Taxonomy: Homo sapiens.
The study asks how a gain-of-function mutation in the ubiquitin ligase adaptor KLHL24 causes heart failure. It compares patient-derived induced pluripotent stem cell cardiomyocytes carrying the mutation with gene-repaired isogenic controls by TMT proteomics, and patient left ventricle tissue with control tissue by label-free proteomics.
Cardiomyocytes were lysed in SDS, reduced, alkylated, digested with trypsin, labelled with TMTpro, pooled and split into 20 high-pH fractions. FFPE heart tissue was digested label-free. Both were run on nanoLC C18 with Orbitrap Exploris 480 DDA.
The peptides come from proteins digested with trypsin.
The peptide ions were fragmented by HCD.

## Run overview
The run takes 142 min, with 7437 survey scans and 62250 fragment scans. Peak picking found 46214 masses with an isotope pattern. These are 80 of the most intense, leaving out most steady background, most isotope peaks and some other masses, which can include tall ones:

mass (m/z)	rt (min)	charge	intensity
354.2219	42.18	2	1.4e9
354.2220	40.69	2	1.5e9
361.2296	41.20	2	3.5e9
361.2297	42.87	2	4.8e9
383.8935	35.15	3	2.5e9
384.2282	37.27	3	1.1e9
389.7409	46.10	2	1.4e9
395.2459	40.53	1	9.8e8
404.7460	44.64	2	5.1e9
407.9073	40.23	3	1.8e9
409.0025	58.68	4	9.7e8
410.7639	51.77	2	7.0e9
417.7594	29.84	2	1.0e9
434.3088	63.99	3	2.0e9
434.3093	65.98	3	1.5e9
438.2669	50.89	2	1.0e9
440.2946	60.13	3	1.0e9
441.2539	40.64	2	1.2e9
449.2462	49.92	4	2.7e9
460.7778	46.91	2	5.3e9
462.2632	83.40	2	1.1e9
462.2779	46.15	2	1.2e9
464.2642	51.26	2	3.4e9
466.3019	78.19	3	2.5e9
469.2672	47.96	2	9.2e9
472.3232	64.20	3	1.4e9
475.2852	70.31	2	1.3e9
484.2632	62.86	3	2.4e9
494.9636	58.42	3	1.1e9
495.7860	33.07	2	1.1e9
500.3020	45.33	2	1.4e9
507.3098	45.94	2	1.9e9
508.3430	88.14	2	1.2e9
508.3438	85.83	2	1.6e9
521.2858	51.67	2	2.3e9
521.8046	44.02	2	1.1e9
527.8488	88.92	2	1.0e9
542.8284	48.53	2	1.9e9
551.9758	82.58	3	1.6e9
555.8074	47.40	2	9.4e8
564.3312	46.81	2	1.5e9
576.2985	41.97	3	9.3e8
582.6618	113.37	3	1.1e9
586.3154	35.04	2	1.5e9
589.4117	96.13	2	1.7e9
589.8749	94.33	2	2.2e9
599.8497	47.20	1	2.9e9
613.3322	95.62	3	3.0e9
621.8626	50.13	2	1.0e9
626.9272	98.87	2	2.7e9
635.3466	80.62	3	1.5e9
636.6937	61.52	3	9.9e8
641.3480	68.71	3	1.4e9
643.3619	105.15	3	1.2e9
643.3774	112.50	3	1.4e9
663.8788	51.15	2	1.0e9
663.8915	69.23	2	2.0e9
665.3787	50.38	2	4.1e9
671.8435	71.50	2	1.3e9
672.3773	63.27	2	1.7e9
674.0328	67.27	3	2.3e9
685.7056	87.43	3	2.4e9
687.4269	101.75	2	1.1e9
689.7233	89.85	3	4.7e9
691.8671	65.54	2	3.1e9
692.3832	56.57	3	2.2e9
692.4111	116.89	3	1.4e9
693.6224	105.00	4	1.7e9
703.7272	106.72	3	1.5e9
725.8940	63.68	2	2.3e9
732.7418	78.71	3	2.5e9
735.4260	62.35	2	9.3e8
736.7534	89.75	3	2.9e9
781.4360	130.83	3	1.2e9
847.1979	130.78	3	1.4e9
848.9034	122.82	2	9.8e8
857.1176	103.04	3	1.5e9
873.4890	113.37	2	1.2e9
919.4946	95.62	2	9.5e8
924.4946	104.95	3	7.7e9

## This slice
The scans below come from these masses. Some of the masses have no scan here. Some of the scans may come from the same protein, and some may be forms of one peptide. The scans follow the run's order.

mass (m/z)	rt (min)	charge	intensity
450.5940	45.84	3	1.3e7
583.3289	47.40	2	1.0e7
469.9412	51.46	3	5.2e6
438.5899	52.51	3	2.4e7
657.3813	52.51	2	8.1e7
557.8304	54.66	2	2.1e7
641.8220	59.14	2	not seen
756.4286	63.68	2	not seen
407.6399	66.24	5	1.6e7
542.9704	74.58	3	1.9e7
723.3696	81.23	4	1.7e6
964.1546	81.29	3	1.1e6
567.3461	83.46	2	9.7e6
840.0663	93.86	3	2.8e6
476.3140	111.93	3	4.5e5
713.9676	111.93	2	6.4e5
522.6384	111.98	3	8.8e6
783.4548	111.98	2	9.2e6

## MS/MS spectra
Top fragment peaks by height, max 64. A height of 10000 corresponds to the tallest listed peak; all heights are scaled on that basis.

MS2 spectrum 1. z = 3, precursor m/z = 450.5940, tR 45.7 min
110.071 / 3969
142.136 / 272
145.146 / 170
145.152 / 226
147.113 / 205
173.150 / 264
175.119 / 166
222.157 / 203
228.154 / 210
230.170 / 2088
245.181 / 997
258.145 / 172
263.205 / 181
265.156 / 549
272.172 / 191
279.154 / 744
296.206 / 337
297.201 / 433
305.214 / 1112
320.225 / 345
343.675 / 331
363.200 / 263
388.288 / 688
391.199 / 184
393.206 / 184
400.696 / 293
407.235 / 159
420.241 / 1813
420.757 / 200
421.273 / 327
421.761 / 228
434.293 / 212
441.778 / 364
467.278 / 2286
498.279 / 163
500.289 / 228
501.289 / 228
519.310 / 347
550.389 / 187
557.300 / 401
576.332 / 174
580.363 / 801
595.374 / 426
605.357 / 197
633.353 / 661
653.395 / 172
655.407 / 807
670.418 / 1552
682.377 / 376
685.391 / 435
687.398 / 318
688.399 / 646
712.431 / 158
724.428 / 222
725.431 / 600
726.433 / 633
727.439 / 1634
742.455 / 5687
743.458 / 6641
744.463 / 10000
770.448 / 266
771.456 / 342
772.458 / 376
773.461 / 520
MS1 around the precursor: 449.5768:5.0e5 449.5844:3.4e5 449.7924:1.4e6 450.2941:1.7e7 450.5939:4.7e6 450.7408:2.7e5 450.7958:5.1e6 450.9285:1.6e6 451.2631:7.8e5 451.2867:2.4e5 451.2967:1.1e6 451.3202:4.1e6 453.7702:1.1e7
Peptide: none found

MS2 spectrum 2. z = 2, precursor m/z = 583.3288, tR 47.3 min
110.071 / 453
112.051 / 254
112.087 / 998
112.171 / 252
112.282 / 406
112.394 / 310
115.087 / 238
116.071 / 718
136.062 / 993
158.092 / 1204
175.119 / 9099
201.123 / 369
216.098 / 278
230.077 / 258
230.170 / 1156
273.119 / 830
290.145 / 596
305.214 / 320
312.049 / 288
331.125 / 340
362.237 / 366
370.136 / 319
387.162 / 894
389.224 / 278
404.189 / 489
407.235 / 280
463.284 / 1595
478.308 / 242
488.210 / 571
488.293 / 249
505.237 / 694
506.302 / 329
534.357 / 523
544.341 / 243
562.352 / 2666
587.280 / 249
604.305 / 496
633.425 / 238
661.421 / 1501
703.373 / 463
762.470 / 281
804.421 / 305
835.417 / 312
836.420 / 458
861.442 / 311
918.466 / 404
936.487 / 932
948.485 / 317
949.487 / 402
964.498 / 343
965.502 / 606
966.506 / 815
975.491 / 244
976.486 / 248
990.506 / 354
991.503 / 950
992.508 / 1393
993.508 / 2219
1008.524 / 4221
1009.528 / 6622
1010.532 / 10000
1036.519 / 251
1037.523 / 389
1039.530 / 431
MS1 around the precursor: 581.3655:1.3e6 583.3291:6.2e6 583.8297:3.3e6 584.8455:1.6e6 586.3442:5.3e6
Peptide: (+304.21)-GTVVTNDR (prob. 0.99)
Protein: Plasma alpha-L-fucosidase (FUCA2, Q9BTY2)
Annotation:
y1 175.119
b3 562.352
b2 463.284
b4 661.421
y1-17 158.092
imm. R-17 112.087
y3-17 387.162
y2-17 273.119
y4 505.237
y2 290.145
y4-17 488.210
a3 534.357
y5 604.305
y3 404.189
y6 703.373
b1 362.237
int. TND 331.125
whole tag 305.214
y7 804.421
b5 762.470
y5-17 587.280
b3-18 544.341
a4 633.425

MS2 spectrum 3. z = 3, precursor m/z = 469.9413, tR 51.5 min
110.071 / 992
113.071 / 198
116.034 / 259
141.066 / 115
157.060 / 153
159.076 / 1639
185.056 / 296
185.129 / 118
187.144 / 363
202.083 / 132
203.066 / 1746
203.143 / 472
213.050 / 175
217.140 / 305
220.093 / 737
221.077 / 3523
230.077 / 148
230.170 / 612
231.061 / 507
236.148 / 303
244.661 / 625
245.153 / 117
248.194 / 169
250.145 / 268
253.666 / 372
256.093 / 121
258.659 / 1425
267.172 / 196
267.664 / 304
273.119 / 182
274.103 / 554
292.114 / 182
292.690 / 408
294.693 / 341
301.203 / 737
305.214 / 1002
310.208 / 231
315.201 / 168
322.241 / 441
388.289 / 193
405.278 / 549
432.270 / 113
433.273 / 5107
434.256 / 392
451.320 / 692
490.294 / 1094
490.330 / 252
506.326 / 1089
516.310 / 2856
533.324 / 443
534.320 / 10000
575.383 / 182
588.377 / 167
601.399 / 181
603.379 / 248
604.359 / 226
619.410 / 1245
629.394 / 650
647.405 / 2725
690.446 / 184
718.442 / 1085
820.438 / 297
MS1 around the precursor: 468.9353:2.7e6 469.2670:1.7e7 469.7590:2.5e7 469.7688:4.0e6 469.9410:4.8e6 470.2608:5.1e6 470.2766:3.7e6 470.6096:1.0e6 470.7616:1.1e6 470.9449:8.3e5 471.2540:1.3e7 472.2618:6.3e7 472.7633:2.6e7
Peptide: (+304.21)-EVATDHK(+304.21) (prob. 0.90)
Protein: Rho guanine nucleotide exchange factor 1 (ARHGEF1, Q92888)
Annotation:
whole tag 305.214
imm. H 110.071
y1 451.320
b2 533.324
b1 434.256
y2^2 294.693
b5 820.438
b3 604.359
y2 588.377

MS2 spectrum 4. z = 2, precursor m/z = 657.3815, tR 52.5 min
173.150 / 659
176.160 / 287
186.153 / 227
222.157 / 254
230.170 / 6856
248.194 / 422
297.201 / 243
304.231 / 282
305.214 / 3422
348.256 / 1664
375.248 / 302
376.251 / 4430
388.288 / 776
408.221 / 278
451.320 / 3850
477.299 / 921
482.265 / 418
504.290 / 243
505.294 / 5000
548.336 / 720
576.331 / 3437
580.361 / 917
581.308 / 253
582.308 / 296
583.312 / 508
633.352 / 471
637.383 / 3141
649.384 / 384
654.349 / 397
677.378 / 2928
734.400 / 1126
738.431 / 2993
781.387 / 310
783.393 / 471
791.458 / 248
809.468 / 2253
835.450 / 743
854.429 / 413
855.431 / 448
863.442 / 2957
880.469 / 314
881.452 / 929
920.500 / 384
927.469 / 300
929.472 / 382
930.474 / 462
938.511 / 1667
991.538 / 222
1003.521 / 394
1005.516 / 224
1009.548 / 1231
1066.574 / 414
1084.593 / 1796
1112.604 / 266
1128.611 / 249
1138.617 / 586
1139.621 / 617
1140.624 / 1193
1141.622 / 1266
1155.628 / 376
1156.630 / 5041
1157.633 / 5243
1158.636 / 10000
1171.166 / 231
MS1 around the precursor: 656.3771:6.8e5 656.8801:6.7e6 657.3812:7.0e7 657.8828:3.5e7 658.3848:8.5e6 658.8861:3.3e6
Peptide: (+304.21)-AEATGEK(+304.21) (prob. 0.99)
Protein: High mobility group protein HMGI-C (HMGA2, P52926)
Annotation:
b2 505.294
b1 376.251
y1 451.320
b3 576.331
whole tag 305.214
y3 637.383
y4 738.431
b6 863.442
b4 677.378
y5 809.468
y6 938.511
a1 348.256
b5 734.400
a2 477.299
y2 580.361
a6 835.450
a3 548.336
a4 649.384
y6-18 920.500
y5-18 791.458

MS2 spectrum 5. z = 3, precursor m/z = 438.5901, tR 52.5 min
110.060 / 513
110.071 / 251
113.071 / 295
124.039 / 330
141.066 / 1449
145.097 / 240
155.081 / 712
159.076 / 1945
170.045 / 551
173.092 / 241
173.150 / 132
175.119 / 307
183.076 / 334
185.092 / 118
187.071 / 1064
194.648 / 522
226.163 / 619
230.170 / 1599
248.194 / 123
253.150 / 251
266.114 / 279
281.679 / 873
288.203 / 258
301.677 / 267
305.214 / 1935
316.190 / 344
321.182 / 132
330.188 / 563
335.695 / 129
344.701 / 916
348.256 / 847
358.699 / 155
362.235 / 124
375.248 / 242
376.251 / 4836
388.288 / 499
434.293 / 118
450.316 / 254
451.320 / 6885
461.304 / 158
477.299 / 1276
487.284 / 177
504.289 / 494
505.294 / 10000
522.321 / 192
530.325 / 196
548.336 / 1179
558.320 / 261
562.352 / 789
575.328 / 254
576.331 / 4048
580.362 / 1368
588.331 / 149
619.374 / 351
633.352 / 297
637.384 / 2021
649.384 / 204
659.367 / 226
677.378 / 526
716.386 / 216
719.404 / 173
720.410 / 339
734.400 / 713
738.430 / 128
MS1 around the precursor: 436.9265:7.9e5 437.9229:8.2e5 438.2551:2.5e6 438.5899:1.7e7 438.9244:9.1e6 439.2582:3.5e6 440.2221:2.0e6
Same neutral mass as scan 4, in a different charge state and at about the same time. Recurring here: scan 4's b2, b3, b4, b5, y1, y2, y3 and y4.
Peptide: (+304.21)-AEATGEK(+304.21) (prob. 0.99)
Protein: High mobility group protein HMGI-C (HMGA2, P52926)
Annotation:
b2 505.294
y1 451.320
b1 376.251
b3 576.331
y3 637.384
int. TG 159.076
whole tag 305.214
int. TG-18 141.066
y2 580.362
a2 477.299
a3 548.336
int. GE 187.071
y2-18^2 281.679
a1 348.256
y2-18 562.352
b5 734.400
int. AT-18 155.081
y1^2 226.163
b4 677.378
y3-18 619.374
b3-18 558.320
int. AT 173.092
int. AT-28 145.097
b4-18 659.367
b5-18 716.386
a4 649.384
b2-18 487.284
y4 738.430
y1-17 434.293

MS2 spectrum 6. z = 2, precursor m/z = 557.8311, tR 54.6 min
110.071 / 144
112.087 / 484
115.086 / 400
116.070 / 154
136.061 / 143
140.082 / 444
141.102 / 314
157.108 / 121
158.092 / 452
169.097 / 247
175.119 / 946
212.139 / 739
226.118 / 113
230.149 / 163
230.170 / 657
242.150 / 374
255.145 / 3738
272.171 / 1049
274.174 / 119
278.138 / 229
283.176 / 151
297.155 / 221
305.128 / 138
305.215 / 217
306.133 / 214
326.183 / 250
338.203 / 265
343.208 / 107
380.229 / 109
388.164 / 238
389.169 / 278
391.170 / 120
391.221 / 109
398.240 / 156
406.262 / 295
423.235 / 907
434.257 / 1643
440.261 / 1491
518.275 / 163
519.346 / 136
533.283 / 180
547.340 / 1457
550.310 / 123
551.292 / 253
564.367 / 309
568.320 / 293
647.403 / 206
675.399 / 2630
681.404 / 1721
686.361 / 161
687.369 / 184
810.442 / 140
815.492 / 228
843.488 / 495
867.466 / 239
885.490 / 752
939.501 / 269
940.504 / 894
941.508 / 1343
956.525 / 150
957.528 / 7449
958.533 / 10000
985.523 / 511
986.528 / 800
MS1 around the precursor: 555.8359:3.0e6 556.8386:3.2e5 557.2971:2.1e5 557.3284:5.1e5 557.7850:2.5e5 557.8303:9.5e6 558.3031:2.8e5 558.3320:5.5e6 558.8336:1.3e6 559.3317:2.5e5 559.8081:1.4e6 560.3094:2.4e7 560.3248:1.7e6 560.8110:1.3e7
Peptide: (+304.21)-EIQPAPR (prob. 0.99)
Protein: Collagen alpha-1(VIII) chain (COL8A1, P27658)
Annotation:
y2-17 255.145
b3 675.399
y6 681.404
b1 434.257
y4 440.261
b2 547.340
y2 272.171
y1 175.119
y4-17 423.235
b5 843.488
imm. R-17 112.087
y1-17 158.092
a1 406.262
y5 568.320
y5-17 551.292
y3-17 326.183
a5 815.492
int. QPA 297.155
whole tag 305.215
a3 647.403
a2 519.346
y1-18 157.108
y3 343.208

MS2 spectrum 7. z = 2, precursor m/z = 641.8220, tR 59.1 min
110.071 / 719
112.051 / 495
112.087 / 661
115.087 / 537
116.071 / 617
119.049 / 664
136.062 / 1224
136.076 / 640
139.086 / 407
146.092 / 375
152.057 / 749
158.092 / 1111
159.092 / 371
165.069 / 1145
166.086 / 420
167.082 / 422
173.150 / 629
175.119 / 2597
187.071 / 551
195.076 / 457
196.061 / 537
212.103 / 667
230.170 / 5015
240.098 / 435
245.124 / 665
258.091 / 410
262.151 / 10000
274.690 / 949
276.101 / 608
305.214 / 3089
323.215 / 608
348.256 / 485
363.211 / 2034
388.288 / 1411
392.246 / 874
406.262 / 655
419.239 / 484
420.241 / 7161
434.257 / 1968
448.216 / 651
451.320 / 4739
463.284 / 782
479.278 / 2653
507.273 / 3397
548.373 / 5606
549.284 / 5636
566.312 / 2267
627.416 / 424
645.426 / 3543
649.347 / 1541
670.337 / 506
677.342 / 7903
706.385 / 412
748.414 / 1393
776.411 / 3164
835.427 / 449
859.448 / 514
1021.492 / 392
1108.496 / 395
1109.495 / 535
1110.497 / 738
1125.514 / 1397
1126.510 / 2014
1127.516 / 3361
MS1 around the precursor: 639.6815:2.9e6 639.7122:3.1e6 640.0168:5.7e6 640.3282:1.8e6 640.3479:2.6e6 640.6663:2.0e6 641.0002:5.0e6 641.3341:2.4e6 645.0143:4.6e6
Peptide: (+304.21)-SAWGEADSR (prob. 0.99)
Protein: Adenylate cyclase type 5 (ADCY5, O95622)
Annotation:
y2 262.151
whole tag 305.214
y1 175.119
y1-17 158.092
b1 392.246
b2 463.284
y2-17 245.124
imm. R-17 112.087
y4 448.216
b5 835.427
b4 706.385
b7 1021.492
imm. W 159.092

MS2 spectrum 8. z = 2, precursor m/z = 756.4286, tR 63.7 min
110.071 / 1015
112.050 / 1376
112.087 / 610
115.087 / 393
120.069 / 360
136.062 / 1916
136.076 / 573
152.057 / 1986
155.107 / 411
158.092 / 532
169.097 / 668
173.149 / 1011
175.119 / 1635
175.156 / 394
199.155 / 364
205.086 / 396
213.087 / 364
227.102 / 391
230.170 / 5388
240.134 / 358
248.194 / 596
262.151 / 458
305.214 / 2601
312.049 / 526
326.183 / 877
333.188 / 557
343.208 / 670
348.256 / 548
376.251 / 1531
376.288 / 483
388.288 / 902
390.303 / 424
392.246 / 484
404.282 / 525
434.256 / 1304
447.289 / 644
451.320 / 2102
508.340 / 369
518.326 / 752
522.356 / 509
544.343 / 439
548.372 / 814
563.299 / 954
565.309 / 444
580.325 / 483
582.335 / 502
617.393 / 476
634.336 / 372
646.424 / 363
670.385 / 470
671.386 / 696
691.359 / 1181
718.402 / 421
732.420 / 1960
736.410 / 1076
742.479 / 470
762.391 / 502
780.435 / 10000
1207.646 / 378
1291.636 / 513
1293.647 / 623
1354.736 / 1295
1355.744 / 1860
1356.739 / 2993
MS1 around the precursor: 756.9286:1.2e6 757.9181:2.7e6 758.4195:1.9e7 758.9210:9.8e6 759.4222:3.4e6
Peptide: (+304.21)-AAAVDPTPAAPAR (prob. 0.99)
Protein: Alpha-tubulin N-acetyltransferase 1 (ATAT1, Q5SQI0)
Annotation:
y8 780.435
whole tag 305.214
b5 732.420
y1 175.119
b1 376.251
y3-17 326.183
b3 518.326
y3 343.208
b2 447.289
imm. R-17 112.087
y7-18^2 333.188
a1 348.256
y1-17 158.092
y6 582.335
b4 617.393
y6-17 565.309
int. PAA 240.134

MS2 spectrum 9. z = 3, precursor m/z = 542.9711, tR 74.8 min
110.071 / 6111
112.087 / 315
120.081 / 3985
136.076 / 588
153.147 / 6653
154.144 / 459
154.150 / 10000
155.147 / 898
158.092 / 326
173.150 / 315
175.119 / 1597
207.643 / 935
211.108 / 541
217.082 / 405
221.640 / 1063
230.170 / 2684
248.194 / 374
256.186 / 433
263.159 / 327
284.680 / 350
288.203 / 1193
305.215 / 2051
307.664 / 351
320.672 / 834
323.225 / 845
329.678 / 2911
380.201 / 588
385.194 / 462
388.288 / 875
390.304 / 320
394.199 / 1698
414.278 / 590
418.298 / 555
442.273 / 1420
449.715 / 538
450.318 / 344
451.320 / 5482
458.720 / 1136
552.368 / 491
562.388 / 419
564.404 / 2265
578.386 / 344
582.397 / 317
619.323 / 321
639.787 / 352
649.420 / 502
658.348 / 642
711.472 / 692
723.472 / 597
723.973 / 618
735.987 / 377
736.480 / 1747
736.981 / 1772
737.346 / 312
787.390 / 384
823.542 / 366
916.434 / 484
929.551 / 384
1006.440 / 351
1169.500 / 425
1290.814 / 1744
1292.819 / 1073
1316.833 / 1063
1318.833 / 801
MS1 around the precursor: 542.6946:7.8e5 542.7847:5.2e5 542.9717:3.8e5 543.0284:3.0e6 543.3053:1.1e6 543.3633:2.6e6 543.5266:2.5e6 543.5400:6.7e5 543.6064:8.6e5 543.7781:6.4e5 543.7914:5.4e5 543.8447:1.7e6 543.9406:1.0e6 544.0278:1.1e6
Peptide: (+304.21)-HTDEEFLK(+304.21) (prob. 0.99)
Protein: Integrin-linked kinase-associated serine/threonine phosphatase 2C (ILKAP, Q9H0C8)
Annotation:
imm. H 110.071
y1 451.320
imm. F 120.081
b3^2 329.678
y2 564.404
whole tag 305.215
b4^2 394.199
b1 442.273
b5^2 458.720
b1^2 221.640
b3-18^2 320.672
y3 711.472
b3 658.348
a1 414.278
b5-18^2 449.715
b5 916.434
b4-18^2 385.194
b4 787.390
b2-18^2 263.159

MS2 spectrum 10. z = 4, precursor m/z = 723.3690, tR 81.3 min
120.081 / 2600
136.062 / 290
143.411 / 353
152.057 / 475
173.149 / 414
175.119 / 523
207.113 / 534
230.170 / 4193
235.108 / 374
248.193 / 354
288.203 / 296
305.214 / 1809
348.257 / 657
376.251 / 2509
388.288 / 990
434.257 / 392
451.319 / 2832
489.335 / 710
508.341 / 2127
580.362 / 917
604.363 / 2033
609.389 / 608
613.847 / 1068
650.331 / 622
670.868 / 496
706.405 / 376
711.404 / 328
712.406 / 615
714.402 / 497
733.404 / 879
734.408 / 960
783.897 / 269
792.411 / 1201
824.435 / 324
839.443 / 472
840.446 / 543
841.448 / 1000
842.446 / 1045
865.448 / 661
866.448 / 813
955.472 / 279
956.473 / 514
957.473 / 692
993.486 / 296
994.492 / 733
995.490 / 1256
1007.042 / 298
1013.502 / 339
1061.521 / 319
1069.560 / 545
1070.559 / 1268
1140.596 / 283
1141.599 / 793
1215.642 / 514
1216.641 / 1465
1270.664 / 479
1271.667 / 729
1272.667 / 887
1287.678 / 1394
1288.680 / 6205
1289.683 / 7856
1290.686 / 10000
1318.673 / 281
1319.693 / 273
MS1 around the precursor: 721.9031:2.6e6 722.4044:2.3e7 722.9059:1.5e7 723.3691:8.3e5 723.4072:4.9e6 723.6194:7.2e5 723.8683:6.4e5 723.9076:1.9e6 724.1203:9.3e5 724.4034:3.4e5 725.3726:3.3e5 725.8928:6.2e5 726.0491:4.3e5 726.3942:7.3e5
Peptide: (+304.21)-ETDSGK(+304.21)NQDFSSFDDTGK(+304.21) (prob. 0.99)
Protein: Protein NEDD1 (NEDD1, Q8NHV4)
Annotation:
y1 451.319
imm. F 120.081
y2 508.341
whole tag 305.214
b9^2 792.411
b6^2 613.847
b3 650.331
y3 609.389
b7^2 670.868
y5 839.443
b1 434.257
y4-18 706.405
b9-17^2 783.897
Looks chimeric with: (+304.21)-ALDEMEK(+304.21)/2 at m/z 722.40, with b2 489.335, y2 580.362, b3 604.363, y3 711.404, b4 733.404, y4 840.446, y5 955.472, b6 993.486

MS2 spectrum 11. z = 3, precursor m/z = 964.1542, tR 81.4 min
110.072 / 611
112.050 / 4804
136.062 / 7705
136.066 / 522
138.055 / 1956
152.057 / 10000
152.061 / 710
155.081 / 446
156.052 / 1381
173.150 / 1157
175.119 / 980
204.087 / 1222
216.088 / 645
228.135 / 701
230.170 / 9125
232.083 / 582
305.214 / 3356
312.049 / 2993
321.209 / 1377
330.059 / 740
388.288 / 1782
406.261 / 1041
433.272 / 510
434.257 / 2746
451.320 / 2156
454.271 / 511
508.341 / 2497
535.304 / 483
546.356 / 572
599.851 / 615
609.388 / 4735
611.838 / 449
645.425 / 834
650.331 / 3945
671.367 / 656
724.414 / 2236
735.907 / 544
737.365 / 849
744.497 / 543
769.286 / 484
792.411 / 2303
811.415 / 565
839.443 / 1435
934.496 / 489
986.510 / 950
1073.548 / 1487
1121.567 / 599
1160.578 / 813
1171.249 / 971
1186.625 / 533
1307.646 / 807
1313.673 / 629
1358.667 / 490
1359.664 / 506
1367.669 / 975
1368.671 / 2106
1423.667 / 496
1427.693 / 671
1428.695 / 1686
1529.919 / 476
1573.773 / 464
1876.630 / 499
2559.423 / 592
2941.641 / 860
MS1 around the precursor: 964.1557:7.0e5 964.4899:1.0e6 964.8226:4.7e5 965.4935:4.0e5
Same neutral mass as scan 10, at another charge and at about the same time. Recurring here: that scan's b1, b3, b9^2, y1, y2, y3 and y5.
Peptide: (+304.21)-ETDSGK(+304.21)NQDFSSFDDTGK(+304.21) (prob. 0.99)
Protein: Protein NEDD1 (NEDD1, Q8NHV4)
Annotation:
y3 609.388
b3 650.331
whole tag 305.214
b1 434.257
y2 508.341
b9^2 792.411
y4 724.414
y1 451.320
y7 1073.548
y5 839.443
a1 406.261
y6 986.510
b4 737.365
y8 1160.578
y9 1307.646
b2 535.304

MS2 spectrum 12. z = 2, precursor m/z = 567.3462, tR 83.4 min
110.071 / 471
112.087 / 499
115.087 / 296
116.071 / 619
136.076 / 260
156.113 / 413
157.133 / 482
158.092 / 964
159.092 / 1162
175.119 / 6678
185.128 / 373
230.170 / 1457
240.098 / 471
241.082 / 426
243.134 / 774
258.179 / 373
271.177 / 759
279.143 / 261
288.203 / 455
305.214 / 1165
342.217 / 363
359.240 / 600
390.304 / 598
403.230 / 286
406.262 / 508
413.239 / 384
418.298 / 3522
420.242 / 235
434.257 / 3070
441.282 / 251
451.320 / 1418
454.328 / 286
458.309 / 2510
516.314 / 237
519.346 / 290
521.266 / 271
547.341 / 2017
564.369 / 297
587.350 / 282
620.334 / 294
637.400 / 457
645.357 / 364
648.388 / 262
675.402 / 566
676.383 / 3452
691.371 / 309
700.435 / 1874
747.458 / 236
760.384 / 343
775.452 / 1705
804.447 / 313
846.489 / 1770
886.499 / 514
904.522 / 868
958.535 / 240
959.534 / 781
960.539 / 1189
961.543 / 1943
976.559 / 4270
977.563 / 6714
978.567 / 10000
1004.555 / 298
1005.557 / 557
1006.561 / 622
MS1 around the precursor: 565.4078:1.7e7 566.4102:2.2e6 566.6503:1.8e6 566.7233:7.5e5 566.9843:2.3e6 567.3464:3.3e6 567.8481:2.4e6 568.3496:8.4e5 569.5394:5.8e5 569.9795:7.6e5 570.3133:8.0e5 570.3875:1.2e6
Peptide: (+304.21)-ELEVAIR (prob. 0.99)
Protein: Plasma alpha-L-fucosidase (FUCA2, Q9BTY2)
Annotation:
y1 175.119
b3 676.383
b1 434.257
y4 458.309
b2 547.341
y6 700.435
b5 846.489
b4 775.452
whole tag 305.214
y1-17 158.092
y2-17 271.177
y3 359.240
a1 406.262
imm. R-17 112.087
y2 288.203
int. LEVA 413.239
y3-17 342.217
a2 519.346
y5 587.350
a3 648.388
y4-17 441.282
a4 747.458

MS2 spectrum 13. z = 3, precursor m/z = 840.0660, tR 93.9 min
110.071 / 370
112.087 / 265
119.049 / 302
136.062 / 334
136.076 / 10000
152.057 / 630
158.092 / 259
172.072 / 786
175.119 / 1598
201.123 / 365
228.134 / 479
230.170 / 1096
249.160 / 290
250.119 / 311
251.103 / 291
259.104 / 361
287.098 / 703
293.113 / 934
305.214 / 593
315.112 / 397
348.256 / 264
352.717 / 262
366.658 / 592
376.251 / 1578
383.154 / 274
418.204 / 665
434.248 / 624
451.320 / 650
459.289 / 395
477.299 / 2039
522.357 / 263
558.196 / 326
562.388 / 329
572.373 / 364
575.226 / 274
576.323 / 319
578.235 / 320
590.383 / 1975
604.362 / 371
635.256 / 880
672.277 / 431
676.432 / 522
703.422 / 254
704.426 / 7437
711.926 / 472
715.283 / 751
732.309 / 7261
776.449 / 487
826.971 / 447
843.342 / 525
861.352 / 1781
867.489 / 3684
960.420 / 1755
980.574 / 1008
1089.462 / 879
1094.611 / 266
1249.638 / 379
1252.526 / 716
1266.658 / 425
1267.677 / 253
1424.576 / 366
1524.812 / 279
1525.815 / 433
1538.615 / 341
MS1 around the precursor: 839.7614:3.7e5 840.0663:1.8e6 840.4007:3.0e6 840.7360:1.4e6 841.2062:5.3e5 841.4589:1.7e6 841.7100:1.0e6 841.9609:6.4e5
Peptide: (+304.21)-ATLNYLNGDYEVEPGC(+57.02)GGER (prob. 0.99)
Protein: Adenylate cyclase type 5 (ADCY5, O95622)
Annotation:
imm. Y 136.076
b4 704.426
y7 732.309
b5 867.489
b2 477.299
b3 590.383
y8 861.352
y9 960.420
y1 175.119
b1 376.251
b6 980.574
int. YE 293.113
y6 635.256
y10 1089.462
int. NG 172.072
y7-17 715.283
y11 1252.526
int. NGD 287.098
y4 418.204
whole tag 305.214
y7^2 366.658
y8-18 843.342
a4 676.432
int. LN 228.134
b9 1266.658
int. PGC(+57.02) 315.112
b2-18 459.289
b9-17 1249.638
y13 1424.576
b3-18 572.373
y14 1538.615
a3 562.388
int. PGC(+57.02)GGE 558.196
y5 578.235
b7 1094.611
imm. R-17 112.087
a1 348.256
y1-17 158.092

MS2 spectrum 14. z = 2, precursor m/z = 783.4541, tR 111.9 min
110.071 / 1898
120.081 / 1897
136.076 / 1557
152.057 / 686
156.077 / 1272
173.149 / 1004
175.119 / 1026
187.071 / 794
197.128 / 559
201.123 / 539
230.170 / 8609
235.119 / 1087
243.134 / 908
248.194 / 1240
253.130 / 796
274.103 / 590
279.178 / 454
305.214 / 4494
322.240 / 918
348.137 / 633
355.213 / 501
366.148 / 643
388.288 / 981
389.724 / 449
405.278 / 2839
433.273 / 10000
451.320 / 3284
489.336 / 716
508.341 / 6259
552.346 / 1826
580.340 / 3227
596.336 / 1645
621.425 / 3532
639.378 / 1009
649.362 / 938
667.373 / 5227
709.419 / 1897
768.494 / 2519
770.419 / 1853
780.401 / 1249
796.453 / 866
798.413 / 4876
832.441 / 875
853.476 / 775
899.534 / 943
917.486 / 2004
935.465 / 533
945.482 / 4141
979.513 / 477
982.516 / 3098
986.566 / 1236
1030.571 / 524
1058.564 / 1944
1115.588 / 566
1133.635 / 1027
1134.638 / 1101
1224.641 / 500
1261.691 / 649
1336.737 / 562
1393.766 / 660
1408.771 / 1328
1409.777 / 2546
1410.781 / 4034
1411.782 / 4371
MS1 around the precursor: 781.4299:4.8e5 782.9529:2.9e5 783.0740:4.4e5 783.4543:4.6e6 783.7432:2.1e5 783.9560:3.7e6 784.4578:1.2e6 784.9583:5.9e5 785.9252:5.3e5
Peptide: (+304.21)-QFSMFLGK(+304.21) (prob. 0.99)
Protein: Glutathione S-transferase Mu 3 (GSTM3, P21266)
Annotation:
b1 433.273
y2 508.341
b3 667.373
b4 798.413
whole tag 305.214
b5 945.482
y3 621.425
y1 451.320
b2 580.340
a1 405.278
y4 768.494
a5 917.486
b6 1058.564
imm. F 120.081
a4 770.419
a2 552.346
b4-18 780.401
y6 986.566
y7 13C 1134.638
y7 1133.635
a3 639.378
y5 899.534
b3-18 649.362
int. FSM 366.148
int. FSM-18 348.137
b7 1115.588
a6 1030.571

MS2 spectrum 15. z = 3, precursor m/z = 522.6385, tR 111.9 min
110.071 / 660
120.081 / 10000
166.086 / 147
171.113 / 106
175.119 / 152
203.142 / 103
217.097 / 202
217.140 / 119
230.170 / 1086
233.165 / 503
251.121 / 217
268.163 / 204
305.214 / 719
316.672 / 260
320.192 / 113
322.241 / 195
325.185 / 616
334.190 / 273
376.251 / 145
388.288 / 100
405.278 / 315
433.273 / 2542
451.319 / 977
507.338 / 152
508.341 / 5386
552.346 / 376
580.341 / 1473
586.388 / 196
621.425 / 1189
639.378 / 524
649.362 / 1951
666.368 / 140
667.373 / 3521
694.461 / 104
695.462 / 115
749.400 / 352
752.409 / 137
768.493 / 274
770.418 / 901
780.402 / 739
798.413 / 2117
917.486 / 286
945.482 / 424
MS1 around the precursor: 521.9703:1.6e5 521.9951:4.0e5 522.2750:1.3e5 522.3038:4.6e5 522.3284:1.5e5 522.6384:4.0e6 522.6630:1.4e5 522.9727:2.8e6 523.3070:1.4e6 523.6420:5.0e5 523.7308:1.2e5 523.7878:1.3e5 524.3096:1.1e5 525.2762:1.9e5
The same neutral mass as scan 14, at another charge and at about the same time. Shared peaks include scan 14's b2, b3, b4, b5, y1, y2, y3 and y4.
Peptide: (+304.21)-QFSMFLGK(+304.21) (prob. 0.99)
Protein: Glutathione S-transferase Mu 3 (GSTM3, P21266)
Annotation:
imm. F 120.081
y2 508.341
b3 667.373
b1 433.273
b4 798.413
b3-18 649.362
b2 580.341
y3 621.425
y1 451.319
a4 770.418
b4-18 780.402
whole tag 305.214
a3 639.378
b5 945.482
a2 552.346
a1 405.278
a5 917.486
y4 768.493
int. LG 171.113

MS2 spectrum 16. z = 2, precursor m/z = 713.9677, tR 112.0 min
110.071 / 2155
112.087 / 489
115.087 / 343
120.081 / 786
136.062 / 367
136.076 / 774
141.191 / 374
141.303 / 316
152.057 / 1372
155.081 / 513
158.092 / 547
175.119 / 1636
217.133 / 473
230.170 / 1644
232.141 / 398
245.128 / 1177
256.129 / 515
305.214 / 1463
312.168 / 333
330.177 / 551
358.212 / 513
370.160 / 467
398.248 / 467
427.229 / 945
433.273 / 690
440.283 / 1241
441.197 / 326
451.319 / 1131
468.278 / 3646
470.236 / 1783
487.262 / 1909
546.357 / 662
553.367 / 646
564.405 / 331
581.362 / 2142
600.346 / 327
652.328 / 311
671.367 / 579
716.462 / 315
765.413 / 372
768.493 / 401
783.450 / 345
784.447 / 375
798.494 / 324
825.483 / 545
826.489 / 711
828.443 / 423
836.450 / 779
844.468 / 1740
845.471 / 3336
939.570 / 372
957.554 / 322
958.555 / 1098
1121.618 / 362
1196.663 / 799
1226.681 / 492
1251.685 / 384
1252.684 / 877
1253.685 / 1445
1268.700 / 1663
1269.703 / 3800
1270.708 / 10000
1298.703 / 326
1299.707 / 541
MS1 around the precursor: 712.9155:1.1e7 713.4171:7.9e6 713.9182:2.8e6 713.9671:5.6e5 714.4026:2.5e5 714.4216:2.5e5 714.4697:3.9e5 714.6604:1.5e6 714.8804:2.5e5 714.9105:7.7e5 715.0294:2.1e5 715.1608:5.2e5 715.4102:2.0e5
Peptide: (+304.21)-GAIIGFIK(+304.21) (prob. 0.90)
Protein: Alpha-tubulin N-acetyltransferase 1 (ATAT1, Q5SQI0)
Annotation:
whole tag 305.214
y1 451.319
imm. F 120.081
b2 433.273
b3 546.357
y4 768.493
y2 564.405
b5 716.462
Looks chimeric with: (+304.21)-YIPFLPGTGR/2 at m/z 712.91, with y1 175.119, y2 232.141, y5 487.262, b2 581.362, y6 600.346, b4 825.483, y8 844.468, y9 957.554

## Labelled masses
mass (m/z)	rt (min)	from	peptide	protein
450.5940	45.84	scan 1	not assigned	-
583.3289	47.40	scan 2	(+304.21)-GTVVTNDR	FUCA2
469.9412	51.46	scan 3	(+304.21)-EVATDHK(+304.21)	ARHGEF1
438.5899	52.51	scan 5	(+304.21)-AEATGEK(+304.21)	HMGA2
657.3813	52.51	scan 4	(+304.21)-AEATGEK(+304.21)	HMGA2
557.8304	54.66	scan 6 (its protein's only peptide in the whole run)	(+304.21)-EIQPAPR	COL8A1 (rests on one peptide)
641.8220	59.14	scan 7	(+304.21)-SAWGEADSR	ADCY5
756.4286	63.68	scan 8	(+304.21)-AAAVDPTPAAPAR	ATAT1
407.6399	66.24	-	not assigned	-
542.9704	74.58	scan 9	(+304.21)-HTDEEFLK(+304.21)	ILKAP
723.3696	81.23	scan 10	(+304.21)-ETDSGK(+304.21)NQDFSSFDDTGK(+304.21)	NEDD1
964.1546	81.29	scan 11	(+304.21)-ETDSGK(+304.21)NQDFSSFDDTGK(+304.21)	NEDD1
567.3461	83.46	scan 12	(+304.21)-ELEVAIR	FUCA2
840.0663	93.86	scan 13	(+304.21)-ATLNYLNGDYEVEPGC(+57.02)GGER	ADCY5
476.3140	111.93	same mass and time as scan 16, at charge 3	(+304.21)-GAIIGFIK(+304.21)	ATAT1
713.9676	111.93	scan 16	(+304.21)-GAIIGFIK(+304.21)	ATAT1
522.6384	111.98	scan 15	(+304.21)-QFSMFLGK(+304.21)	GSTM3
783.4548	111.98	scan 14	(+304.21)-QFSMFLGK(+304.21)	GSTM3

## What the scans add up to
- Scans 2 and 12: 2 peptides of Plasma alpha-L-fucosidase (FUCA2, Q9BTY2). These scans cover residues 164-170 and 255-262 of its 467 residues.
- Scans 7 and 13: 2 peptides of Adenylate cyclase type 5 (ADCY5, O95622). These scans cover residues 30-38 and 609-628 of its 1261 residues.
- Scans 8 and 16: 2 peptides of Alpha-tubulin N-acetyltransferase 1 (ATAT1, Q5SQI0). These scans cover residues 91-98 and 209-221 of its 421 residues.